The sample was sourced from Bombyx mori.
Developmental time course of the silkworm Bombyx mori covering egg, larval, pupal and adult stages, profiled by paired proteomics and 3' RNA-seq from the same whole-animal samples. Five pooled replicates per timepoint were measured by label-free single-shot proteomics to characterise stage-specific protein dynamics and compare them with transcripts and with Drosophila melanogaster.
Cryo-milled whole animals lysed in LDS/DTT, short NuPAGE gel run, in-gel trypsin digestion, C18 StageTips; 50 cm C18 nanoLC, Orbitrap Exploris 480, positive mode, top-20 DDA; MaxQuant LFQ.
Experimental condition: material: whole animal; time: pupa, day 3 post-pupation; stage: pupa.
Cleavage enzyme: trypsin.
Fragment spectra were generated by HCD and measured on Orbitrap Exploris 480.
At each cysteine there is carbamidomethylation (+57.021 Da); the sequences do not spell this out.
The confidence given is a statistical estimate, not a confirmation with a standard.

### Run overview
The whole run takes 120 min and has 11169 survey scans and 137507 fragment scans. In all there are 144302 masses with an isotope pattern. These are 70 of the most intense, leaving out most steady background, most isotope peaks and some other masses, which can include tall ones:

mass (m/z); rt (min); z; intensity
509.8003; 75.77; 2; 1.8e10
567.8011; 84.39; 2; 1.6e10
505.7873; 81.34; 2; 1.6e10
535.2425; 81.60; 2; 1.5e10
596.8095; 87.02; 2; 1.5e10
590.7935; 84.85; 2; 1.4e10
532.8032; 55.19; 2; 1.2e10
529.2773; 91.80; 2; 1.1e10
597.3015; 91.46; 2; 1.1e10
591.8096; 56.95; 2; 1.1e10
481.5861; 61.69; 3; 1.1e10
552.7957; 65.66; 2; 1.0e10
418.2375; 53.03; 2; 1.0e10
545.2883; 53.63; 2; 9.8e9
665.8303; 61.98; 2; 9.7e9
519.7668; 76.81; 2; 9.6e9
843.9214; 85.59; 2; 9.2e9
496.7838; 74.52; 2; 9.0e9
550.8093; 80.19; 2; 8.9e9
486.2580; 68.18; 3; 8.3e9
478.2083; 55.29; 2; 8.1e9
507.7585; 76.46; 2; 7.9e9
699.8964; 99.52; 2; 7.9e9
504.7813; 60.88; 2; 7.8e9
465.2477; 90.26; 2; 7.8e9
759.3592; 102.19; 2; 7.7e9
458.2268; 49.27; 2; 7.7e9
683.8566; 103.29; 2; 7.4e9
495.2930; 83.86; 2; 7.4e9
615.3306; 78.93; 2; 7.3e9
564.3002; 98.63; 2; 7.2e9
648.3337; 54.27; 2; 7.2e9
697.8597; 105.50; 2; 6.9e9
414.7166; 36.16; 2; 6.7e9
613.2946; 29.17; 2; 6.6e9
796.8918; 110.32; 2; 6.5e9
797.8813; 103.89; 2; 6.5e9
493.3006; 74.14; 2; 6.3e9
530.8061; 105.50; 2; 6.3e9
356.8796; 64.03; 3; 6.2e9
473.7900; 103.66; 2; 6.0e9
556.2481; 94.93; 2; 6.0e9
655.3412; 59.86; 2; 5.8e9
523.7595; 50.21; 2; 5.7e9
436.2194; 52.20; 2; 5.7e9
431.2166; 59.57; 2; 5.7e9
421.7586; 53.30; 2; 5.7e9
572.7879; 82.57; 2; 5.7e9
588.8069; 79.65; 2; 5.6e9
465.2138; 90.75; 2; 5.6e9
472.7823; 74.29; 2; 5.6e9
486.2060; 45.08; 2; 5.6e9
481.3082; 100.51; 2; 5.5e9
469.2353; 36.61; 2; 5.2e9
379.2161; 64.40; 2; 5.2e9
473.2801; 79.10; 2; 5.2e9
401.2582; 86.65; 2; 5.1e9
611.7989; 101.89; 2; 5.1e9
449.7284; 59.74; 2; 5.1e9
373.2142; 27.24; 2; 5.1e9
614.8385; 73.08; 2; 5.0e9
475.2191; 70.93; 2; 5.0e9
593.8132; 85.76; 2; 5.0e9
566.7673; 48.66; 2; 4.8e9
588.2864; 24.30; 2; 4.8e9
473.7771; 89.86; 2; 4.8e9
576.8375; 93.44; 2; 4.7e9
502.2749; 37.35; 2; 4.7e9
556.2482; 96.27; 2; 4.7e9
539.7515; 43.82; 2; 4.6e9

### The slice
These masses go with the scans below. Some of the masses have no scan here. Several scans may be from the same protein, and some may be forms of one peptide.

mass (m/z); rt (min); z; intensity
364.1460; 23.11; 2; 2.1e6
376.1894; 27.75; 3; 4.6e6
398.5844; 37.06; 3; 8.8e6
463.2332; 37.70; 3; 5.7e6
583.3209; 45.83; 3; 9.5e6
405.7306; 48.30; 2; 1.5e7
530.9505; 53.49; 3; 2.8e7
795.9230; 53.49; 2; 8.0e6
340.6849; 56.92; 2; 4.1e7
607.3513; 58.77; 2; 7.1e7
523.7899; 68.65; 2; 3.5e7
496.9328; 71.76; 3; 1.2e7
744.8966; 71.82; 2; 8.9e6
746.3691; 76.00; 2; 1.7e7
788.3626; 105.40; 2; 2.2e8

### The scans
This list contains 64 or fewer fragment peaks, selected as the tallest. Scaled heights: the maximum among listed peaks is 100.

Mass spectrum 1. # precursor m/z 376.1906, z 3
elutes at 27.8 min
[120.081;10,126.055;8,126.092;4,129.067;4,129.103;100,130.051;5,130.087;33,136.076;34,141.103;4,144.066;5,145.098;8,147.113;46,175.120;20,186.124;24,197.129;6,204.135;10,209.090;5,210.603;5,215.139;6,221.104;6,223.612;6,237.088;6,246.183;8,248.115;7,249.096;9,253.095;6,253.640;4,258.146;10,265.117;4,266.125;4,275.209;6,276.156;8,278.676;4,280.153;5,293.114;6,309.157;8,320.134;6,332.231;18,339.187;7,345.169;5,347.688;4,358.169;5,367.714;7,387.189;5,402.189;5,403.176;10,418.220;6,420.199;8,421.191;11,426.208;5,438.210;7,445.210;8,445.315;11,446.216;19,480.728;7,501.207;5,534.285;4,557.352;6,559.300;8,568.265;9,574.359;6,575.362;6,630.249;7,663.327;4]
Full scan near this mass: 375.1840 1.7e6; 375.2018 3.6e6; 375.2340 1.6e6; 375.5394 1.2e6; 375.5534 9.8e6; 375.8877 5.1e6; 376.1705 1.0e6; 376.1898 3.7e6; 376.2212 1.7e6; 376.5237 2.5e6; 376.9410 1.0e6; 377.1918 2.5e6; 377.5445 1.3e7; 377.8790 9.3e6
Ranking: no confident match

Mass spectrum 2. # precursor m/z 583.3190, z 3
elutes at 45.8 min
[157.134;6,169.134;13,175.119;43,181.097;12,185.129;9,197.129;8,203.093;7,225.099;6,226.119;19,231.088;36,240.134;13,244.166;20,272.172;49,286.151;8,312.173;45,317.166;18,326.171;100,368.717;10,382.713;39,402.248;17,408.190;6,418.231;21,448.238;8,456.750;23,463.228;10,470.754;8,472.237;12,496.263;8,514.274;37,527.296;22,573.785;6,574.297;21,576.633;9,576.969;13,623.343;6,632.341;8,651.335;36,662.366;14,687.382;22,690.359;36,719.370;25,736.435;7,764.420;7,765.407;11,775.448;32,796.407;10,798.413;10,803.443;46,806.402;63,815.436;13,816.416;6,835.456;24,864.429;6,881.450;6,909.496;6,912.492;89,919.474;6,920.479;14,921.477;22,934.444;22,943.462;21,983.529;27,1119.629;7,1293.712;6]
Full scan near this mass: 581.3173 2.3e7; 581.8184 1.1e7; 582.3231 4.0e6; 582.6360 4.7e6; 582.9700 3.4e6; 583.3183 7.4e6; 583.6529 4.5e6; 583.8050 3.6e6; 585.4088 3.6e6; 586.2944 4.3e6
Ranking:
1. RAGAASHLAPQLGDVQR picked at isotope +1, 0.99
Protein: Vesicle-trafficking protein SEC22b-B (A0A8R2AJT8)
Marked peaks: 175.119 -> y1; 402.248 -> y3; 574.297 -> y5; 687.382 -> y6; 815.436 -> y7; 912.492 -> y8; 456.750 -> y8^2+; 983.529 -> y9; 514.274 -> b6; 651.335 -> b7; 326.171 -> b7^2+; 764.420 -> b8; 382.713 -> b8^2+; 835.456 -> b9; 418.231 -> b9^2+; 286.151 -> y2-NH3; 798.413 -> y7-NH3; 448.238 -> y8-NH3^2+; 496.263 -> b6-H2O; 317.166 -> b7-H2O^2+; 623.343 -> a7; 157.134 -> int(LA-CO); 185.129 -> int(LA); 225.099 -> int(SH); 226.119 -> int(PQ)

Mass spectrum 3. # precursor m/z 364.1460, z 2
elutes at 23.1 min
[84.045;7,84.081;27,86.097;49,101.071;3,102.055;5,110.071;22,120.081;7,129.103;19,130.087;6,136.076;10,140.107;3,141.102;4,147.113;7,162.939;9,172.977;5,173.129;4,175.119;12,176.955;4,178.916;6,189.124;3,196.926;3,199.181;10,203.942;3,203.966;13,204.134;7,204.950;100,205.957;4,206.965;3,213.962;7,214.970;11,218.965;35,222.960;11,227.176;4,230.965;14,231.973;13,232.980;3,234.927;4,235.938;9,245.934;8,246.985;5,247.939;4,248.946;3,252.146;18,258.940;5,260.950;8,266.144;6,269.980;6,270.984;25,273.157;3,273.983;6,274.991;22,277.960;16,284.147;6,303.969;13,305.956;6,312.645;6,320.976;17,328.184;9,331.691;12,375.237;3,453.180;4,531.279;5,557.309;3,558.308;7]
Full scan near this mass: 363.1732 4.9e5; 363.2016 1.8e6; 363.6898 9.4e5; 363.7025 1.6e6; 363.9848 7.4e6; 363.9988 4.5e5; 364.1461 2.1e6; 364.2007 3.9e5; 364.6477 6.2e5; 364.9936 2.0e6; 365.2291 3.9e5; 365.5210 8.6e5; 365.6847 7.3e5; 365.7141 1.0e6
Ranking: no confident match

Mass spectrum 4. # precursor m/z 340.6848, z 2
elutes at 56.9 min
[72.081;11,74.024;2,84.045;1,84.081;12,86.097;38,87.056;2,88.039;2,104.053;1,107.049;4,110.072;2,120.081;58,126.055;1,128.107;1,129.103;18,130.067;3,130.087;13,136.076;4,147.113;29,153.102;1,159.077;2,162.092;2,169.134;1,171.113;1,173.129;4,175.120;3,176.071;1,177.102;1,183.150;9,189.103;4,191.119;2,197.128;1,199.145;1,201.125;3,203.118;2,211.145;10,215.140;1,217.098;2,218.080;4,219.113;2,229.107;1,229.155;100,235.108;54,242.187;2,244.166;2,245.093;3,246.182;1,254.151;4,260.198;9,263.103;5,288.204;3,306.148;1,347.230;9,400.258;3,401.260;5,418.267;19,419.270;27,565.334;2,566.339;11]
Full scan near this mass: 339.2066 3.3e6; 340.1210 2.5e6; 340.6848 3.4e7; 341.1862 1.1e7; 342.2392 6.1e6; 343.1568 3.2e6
Ranking: no confident match

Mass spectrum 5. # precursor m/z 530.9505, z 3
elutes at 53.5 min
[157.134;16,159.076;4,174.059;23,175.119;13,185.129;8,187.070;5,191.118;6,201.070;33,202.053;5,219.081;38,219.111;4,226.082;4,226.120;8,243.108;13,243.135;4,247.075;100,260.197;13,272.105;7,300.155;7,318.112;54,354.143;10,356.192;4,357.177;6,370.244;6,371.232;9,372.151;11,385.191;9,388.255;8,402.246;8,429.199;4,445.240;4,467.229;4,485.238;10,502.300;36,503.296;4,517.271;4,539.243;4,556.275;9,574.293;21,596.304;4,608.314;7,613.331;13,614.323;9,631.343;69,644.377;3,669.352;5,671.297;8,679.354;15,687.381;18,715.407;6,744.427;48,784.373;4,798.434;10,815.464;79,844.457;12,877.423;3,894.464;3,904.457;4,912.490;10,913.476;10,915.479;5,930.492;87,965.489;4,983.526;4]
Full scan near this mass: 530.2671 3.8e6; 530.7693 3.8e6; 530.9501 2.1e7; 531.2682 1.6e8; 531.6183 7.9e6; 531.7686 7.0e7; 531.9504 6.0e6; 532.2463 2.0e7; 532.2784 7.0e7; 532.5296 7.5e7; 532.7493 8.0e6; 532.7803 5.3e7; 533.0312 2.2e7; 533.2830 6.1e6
Ranking:
1. AGAASHLAPQLGDVQR, 0.90
Protein: Vesicle-trafficking protein SEC22b-B (A0A8R2AJT8)
Marked peaks: 175.119 -> y1; 402.246 -> y3; 517.271 -> y4; 574.293 -> y5; 687.381 -> y6; 912.490 -> y8; 983.526 -> y9; 608.314 -> b7; 679.354 -> b8; 904.457 -> b10; 556.275 -> y5-H2O
Likely interfering peptide: MDALENQLK (2+), giving 247.075 -> b2; 260.197 -> y2; 318.112 -> b3; 388.255 -> y3; 502.300 -> y4; 631.343 -> y5; 744.427 -> y6; 815.464 -> y7; 930.492 -> y8

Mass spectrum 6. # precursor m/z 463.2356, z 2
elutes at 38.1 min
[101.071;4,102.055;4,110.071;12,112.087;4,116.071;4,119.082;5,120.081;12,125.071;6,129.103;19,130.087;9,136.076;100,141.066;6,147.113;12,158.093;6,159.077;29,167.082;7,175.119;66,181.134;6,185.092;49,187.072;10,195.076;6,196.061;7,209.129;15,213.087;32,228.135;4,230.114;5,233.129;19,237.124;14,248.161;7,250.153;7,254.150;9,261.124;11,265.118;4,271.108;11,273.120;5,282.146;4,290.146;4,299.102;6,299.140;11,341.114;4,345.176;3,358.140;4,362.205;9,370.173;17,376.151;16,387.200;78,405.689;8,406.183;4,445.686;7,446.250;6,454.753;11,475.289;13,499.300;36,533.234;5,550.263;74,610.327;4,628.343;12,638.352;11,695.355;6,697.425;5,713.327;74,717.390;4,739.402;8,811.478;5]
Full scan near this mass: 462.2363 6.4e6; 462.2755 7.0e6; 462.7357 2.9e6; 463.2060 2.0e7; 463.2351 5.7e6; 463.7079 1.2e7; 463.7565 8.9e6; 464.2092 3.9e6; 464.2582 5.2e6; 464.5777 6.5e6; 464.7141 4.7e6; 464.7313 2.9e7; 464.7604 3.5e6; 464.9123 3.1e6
Ranking:
1. DATYLNTK, 0.99
Protein: Vesicle-trafficking protein SEC22b-B (A0A8R2AJT8)
Marked peaks: 147.113 -> y1; 248.161 -> y2; 362.205 -> y3; 475.289 -> y4; 638.352 -> y5; 739.402 -> y6; 187.072 -> b2; 129.103 -> y1-H2O; 130.087 -> y1-NH3; 345.176 -> y3-NH3; 159.077 -> a2; 136.076 -> imm(Y)
Likely interfering peptide: DPYYPDR (2+), giving 175.119 -> y1; 213.087 -> b2; 290.146 -> y2; 376.151 -> b3; 387.200 -> y3; 550.263 -> y4; 713.327 -> y5

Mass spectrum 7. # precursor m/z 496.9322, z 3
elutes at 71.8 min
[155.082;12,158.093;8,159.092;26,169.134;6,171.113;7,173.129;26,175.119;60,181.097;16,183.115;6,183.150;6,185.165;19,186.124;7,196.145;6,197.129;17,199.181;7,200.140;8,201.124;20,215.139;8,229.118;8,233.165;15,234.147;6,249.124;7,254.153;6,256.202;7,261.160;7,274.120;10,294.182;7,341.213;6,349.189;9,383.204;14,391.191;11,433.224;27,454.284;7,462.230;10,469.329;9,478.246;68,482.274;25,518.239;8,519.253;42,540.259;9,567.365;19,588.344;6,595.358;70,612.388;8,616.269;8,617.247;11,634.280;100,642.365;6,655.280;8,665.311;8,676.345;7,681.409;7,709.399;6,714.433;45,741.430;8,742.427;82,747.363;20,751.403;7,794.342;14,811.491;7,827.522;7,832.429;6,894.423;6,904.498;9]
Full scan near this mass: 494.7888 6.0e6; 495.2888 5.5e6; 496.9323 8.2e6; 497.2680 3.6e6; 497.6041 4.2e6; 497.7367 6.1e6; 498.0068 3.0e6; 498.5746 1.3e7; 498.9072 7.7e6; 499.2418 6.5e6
Ranking:
1. RPEVLFIN(deam)GATDR, 0.99
Protein: 4-nitrophenylphosphatase (A0A8R2AI74)
Marked peaks: 175.119 -> y1; 391.191 -> y3; 462.230 -> y4; 519.253 -> y5; 634.280 -> y6; 747.363 -> y7; 894.423 -> y8; 383.204 -> b3; 482.274 -> b4; 595.358 -> b5; 742.427 -> b6; 158.093 -> y1-NH3; 616.269 -> y6-H2O; 617.247 -> y6-NH3; 567.365 -> a5; 714.433 -> a6; 201.124 -> int(EV-CO); 229.118 -> int(EV); 233.165 -> int(LF-CO); 261.160 -> int(LF)

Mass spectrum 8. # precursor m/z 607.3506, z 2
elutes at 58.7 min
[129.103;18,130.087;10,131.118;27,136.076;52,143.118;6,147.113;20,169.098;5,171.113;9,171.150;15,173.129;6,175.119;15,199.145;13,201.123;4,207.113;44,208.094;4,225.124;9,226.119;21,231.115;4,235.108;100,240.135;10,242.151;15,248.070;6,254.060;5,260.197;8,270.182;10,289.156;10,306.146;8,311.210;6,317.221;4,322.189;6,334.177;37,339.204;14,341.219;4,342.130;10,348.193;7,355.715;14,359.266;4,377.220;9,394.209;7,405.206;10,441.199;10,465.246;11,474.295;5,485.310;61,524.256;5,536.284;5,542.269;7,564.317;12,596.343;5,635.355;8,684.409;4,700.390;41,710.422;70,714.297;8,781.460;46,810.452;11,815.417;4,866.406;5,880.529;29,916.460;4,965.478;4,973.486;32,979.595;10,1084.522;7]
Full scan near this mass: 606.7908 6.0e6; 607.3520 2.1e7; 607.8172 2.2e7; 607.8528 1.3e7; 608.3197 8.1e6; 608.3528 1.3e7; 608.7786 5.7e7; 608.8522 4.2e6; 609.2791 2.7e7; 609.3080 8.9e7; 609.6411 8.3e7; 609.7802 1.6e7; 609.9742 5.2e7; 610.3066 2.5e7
Ranking:
1. YAVVAPQPAAVK, 0.99
Protein: Keratinocyte-associated protein 2 (692887, Q2F5Z2) (or a close relative)
Marked peaks: 147.113 -> y1; 317.221 -> y3; 485.310 -> y5; 710.422 -> y7; 355.715 -> y7^2+; 781.460 -> y8; 880.529 -> y9; 979.595 -> y10; 235.108 -> b2; 334.177 -> b3; 129.103 -> y1-H2O; 130.087 -> y1-NH3; 596.343 -> y6-NH3; 207.113 -> a2; 143.118 -> int(AV-CO); 169.098 -> int(AP); 171.113 -> int(AV); 171.150 -> int(VV-CO); 199.145 -> int(VV); 226.119 -> int(PQ); 240.135 -> int(PAA); 270.182 -> int(AVV); 339.204 -> int(PAAV); 341.219 -> int(AVVA); 394.209 -> int(APQP); 465.246 -> int(PQPAA); 564.317 -> int(PQPAAV); 136.076 -> imm(Y)
Likely interfering peptide: LQGTDPEDVIK (2+), giving 242.151 -> b2; 260.197 -> y2; 359.266 -> y3; 474.295 -> y4; 700.390 -> y6; 815.417 -> y7; 916.460 -> y8; 973.486 -> y9

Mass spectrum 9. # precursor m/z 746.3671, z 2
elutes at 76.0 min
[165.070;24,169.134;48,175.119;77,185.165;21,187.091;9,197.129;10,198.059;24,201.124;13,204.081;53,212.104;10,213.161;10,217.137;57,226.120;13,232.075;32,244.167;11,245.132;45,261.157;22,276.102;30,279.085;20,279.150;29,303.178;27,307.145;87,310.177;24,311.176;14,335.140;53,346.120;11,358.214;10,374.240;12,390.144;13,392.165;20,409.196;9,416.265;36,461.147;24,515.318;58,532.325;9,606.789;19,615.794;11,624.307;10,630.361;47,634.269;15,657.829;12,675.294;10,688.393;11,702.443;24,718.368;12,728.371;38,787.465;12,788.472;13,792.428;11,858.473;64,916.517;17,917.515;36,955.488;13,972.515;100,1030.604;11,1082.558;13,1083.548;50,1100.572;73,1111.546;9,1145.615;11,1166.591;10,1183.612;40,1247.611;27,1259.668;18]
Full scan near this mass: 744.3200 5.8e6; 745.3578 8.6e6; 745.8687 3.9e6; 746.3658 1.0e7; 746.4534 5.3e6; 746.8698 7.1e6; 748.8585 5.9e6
Ranking:
1. IMM(ox)QNIDDVLQR, 0.99
Protein: Vesicle-trafficking protein SEC22b-B (A0A8R2AJT8)
Marked peaks: 175.119 -> y1; 303.178 -> y2; 416.265 -> y3; 630.361 -> y5; 858.473 -> y7; 972.515 -> y8; 1100.572 -> y9; 1247.611 -> y10; 624.307 -> y10^2+; 245.132 -> b2; 392.165 -> b3; 634.269 -> b5; 955.488 -> y8-NH3; 1082.558 -> y9-H2O; 1083.548 -> y9-NH3; 1183.612 -> y10-CH4SO; 615.794 -> y10-NH3^2+; 217.137 -> a2; 185.165 -> int(VL-CO); 213.161 -> int(VL); 276.102 -> int(M(ox)Q); 279.085 -> int(MM(ox)); 390.144 -> int(M(ox)QN)
Likely interfering peptide: CANDIEVNSLLNK (2+), giving 232.075 -> b2; 261.157 -> y2; 346.120 -> b3; 374.240 -> y3; 461.147 -> b4; 787.465 -> y7; 916.517 -> y8

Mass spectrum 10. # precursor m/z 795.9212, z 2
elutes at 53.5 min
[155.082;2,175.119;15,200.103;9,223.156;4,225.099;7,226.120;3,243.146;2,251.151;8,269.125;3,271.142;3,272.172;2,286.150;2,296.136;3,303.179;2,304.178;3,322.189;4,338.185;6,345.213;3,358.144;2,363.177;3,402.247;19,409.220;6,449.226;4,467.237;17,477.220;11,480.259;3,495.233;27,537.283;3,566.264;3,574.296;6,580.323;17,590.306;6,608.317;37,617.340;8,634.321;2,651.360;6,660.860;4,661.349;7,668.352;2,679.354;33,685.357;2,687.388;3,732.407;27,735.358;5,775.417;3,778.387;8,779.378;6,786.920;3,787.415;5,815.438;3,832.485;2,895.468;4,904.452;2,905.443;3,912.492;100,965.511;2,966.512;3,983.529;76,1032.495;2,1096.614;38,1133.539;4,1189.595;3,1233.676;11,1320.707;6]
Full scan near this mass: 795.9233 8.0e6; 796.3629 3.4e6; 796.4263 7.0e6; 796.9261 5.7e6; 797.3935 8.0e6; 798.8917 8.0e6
Same neutral mass as scan 5, in a different charge state and at about the same time. Shared peaks include that scan's b7, b8, y1, y3, y5, y8 and y9.
Ranking:
1. AGAASHLAPQLGDVQR, 0.99
Protein: Vesicle-trafficking protein SEC22b-B (A0A8R2AJT8)
Marked peaks: 175.119 -> y1; 303.179 -> y2; 402.247 -> y3; 574.296 -> y5; 815.438 -> y7; 912.492 -> y8; 983.529 -> y9; 1096.614 -> y10; 1233.676 -> y11; 617.340 -> y11^2+; 1320.707 -> y12; 660.860 -> y12^2+; 200.103 -> b3; 271.142 -> b4; 495.233 -> b6; 608.317 -> b7; 679.354 -> b8; 1189.595 -> b13; 286.150 -> y2-NH3; 895.468 -> y8-NH3; 965.511 -> y9-H2O; 966.512 -> y9-NH3; 477.220 -> b6-H2O; 590.306 -> b7-H2O; 661.349 -> b8-H2O; 243.146 -> a4; 467.237 -> a6; 580.323 -> a7; 651.360 -> a8; 786.920 -> p-H2O^2+; 787.415 -> p-NH3^2+; 223.156 -> int(HL-CO); 225.099 -> int(SH); 226.120 -> int(PQ); 251.151 -> int(HL); 296.136 -> int(ASH); 322.189 -> int(HLA); 338.185 -> int(SHL); 409.220 -> int(ASHL)

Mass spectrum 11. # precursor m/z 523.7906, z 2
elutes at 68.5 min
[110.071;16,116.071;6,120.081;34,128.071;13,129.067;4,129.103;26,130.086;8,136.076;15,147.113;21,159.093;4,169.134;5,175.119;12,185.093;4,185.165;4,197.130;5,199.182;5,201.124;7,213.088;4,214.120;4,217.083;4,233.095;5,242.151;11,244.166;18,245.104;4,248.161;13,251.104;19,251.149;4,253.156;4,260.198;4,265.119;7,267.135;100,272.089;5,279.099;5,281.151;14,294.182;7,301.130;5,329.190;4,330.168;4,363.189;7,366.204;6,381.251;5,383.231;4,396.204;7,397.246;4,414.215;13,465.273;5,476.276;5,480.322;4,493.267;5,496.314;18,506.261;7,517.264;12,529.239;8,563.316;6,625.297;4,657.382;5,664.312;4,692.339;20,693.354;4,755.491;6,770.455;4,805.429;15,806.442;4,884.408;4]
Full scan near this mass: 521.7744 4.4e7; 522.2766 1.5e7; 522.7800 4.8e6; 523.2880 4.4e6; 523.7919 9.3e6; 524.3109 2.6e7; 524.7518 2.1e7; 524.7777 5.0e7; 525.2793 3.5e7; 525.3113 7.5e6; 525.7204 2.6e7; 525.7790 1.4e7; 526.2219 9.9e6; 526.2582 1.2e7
Ranking:
1. GAILSELDTK, 0.99
Protein: Vesicle-trafficking protein SEC22b-B (A0A8R2AJT8)
Marked peaks: 147.113 -> y1; 248.161 -> y2; 363.189 -> y3; 476.276 -> y4; 805.429 -> y7; 129.067 -> b2; 242.151 -> b3; 129.103 -> y1-H2O; 130.086 -> y1-NH3

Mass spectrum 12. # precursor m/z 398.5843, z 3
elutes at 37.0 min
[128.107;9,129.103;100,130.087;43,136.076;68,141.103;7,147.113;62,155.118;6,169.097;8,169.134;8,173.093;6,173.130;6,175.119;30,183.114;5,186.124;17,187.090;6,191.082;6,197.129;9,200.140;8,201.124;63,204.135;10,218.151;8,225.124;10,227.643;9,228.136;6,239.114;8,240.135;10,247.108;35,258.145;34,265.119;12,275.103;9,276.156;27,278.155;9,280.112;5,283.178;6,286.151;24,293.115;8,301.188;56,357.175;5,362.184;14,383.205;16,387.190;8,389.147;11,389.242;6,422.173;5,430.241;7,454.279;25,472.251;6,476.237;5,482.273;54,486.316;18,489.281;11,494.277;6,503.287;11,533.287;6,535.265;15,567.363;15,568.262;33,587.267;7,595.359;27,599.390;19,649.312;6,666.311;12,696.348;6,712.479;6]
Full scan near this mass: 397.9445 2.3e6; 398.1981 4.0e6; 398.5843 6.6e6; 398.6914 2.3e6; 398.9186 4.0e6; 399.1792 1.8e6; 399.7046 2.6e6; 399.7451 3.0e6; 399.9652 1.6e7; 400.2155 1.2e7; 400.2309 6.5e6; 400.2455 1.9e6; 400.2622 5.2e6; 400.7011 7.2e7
Ranking:
1. REPVLLGKPGK, 0.99
Protein: 4-nitrophenylphosphatase (A0A8R2AI74)
Marked peaks: 147.113 -> y1; 204.135 -> y2; 301.188 -> y3; 599.390 -> y6; 712.479 -> y7; 286.151 -> b2; 383.205 -> b3; 482.273 -> b4; 595.359 -> b5; 129.103 -> y1-H2O; 130.087 -> y1-NH3; 186.124 -> y2-H2O; 283.178 -> y3-H2O; 454.279 -> a4; 567.363 -> a5

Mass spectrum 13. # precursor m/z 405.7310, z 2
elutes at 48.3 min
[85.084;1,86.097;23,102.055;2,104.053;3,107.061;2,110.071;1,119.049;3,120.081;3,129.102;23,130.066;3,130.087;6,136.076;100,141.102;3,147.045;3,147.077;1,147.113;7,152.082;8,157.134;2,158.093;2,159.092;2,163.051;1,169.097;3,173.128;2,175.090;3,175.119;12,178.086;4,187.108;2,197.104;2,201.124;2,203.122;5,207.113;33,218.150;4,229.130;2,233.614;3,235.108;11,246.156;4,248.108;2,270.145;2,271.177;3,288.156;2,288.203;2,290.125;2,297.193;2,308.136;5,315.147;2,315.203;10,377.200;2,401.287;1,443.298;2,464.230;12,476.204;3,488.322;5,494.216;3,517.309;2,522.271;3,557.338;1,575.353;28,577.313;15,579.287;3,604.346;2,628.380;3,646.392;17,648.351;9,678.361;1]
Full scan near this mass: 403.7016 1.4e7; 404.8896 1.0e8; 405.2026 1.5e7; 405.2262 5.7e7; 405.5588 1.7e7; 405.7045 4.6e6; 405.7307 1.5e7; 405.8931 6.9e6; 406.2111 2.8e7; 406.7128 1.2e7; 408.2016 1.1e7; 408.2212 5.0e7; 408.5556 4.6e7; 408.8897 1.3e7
Ranking: unknown

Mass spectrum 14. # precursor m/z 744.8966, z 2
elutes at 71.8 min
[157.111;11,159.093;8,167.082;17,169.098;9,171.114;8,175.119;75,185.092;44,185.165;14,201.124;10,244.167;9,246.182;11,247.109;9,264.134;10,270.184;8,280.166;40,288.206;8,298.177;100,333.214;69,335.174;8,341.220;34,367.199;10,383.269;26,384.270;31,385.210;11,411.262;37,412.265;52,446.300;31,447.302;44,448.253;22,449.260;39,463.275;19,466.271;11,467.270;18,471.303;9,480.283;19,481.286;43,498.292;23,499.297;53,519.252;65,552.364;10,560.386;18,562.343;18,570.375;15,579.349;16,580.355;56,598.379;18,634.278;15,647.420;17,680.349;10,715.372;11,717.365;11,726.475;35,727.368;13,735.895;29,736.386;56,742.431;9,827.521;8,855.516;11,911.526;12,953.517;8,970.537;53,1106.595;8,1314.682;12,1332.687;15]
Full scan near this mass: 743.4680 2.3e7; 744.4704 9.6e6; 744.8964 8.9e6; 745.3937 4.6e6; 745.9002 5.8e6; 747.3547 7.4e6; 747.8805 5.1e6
Same neutral mass as scan 7, in a different charge state and at about the same time. Recurring here: that scan's b6, y1, y5 and y6.
Ranking:
1. RPEVLFIN(deam)GATDR, 0.99
Protein: 4-nitrophenylphosphatase (A0A8R2AI74)
Marked peaks: 175.119 -> y1; 519.252 -> y5; 634.278 -> y6; 1106.595 -> y10; 1332.687 -> y12; 742.431 -> b6; 855.516 -> b7; 970.537 -> b8; 1314.682 -> b12; 157.111 -> y1-H2O; 953.517 -> b8-NH3; 827.521 -> a7; 735.895 -> p-H2O^2+; 736.386 -> p-NH3^2+

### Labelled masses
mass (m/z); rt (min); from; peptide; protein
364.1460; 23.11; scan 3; unassigned; -
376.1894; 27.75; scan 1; unassigned; -
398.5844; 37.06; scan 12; REPVLLGKPGK; 4-nitrophenylphosphatase (A0A8R2AI74)
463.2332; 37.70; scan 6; DATYLNTK; Vesicle-trafficking protein SEC22b-B (A0A8R2AJT8)
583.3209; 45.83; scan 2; RAGAASHLAPQLGDVQR picked at isotope +1; Vesicle-trafficking protein SEC22b-B (A0A8R2AJT8)
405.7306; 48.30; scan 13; unassigned; -
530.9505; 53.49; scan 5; AGAASHLAPQLGDVQR; Vesicle-trafficking protein SEC22b-B (A0A8R2AJT8)
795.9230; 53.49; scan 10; AGAASHLAPQLGDVQR; Vesicle-trafficking protein SEC22b-B (A0A8R2AJT8)
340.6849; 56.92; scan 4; unassigned; -
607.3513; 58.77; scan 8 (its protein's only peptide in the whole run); YAVVAPQPAAVK; Keratinocyte-associated protein 2 (Q2F5Z2) (or a close relative) (rests on one peptide)
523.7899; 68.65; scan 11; GAILSELDTK; Vesicle-trafficking protein SEC22b-B (A0A8R2AJT8)
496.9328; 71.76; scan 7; RPEVLFIN(deam)GATDR; 4-nitrophenylphosphatase (A0A8R2AI74)
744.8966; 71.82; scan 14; RPEVLFIN(deam)GATDR; 4-nitrophenylphosphatase (A0A8R2AI74)
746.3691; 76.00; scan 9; IMM(ox)QNIDDVLQR; Vesicle-trafficking protein SEC22b-B (A0A8R2AJT8)
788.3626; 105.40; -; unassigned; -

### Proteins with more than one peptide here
- Scans 2, 5, 6, 9, 10 and 11: 5 peptides of Vesicle-trafficking protein SEC22b-B (A0A8R2AJT8). These scans cover residues 135-173 and 187-194 of its 217 residues.
- Scans 7, 12 and 14: 2 peptides of 4-nitrophenylphosphatase (A0A8R2AI74). These scans cover residues 175-187 and 213-223 of its 296 residues.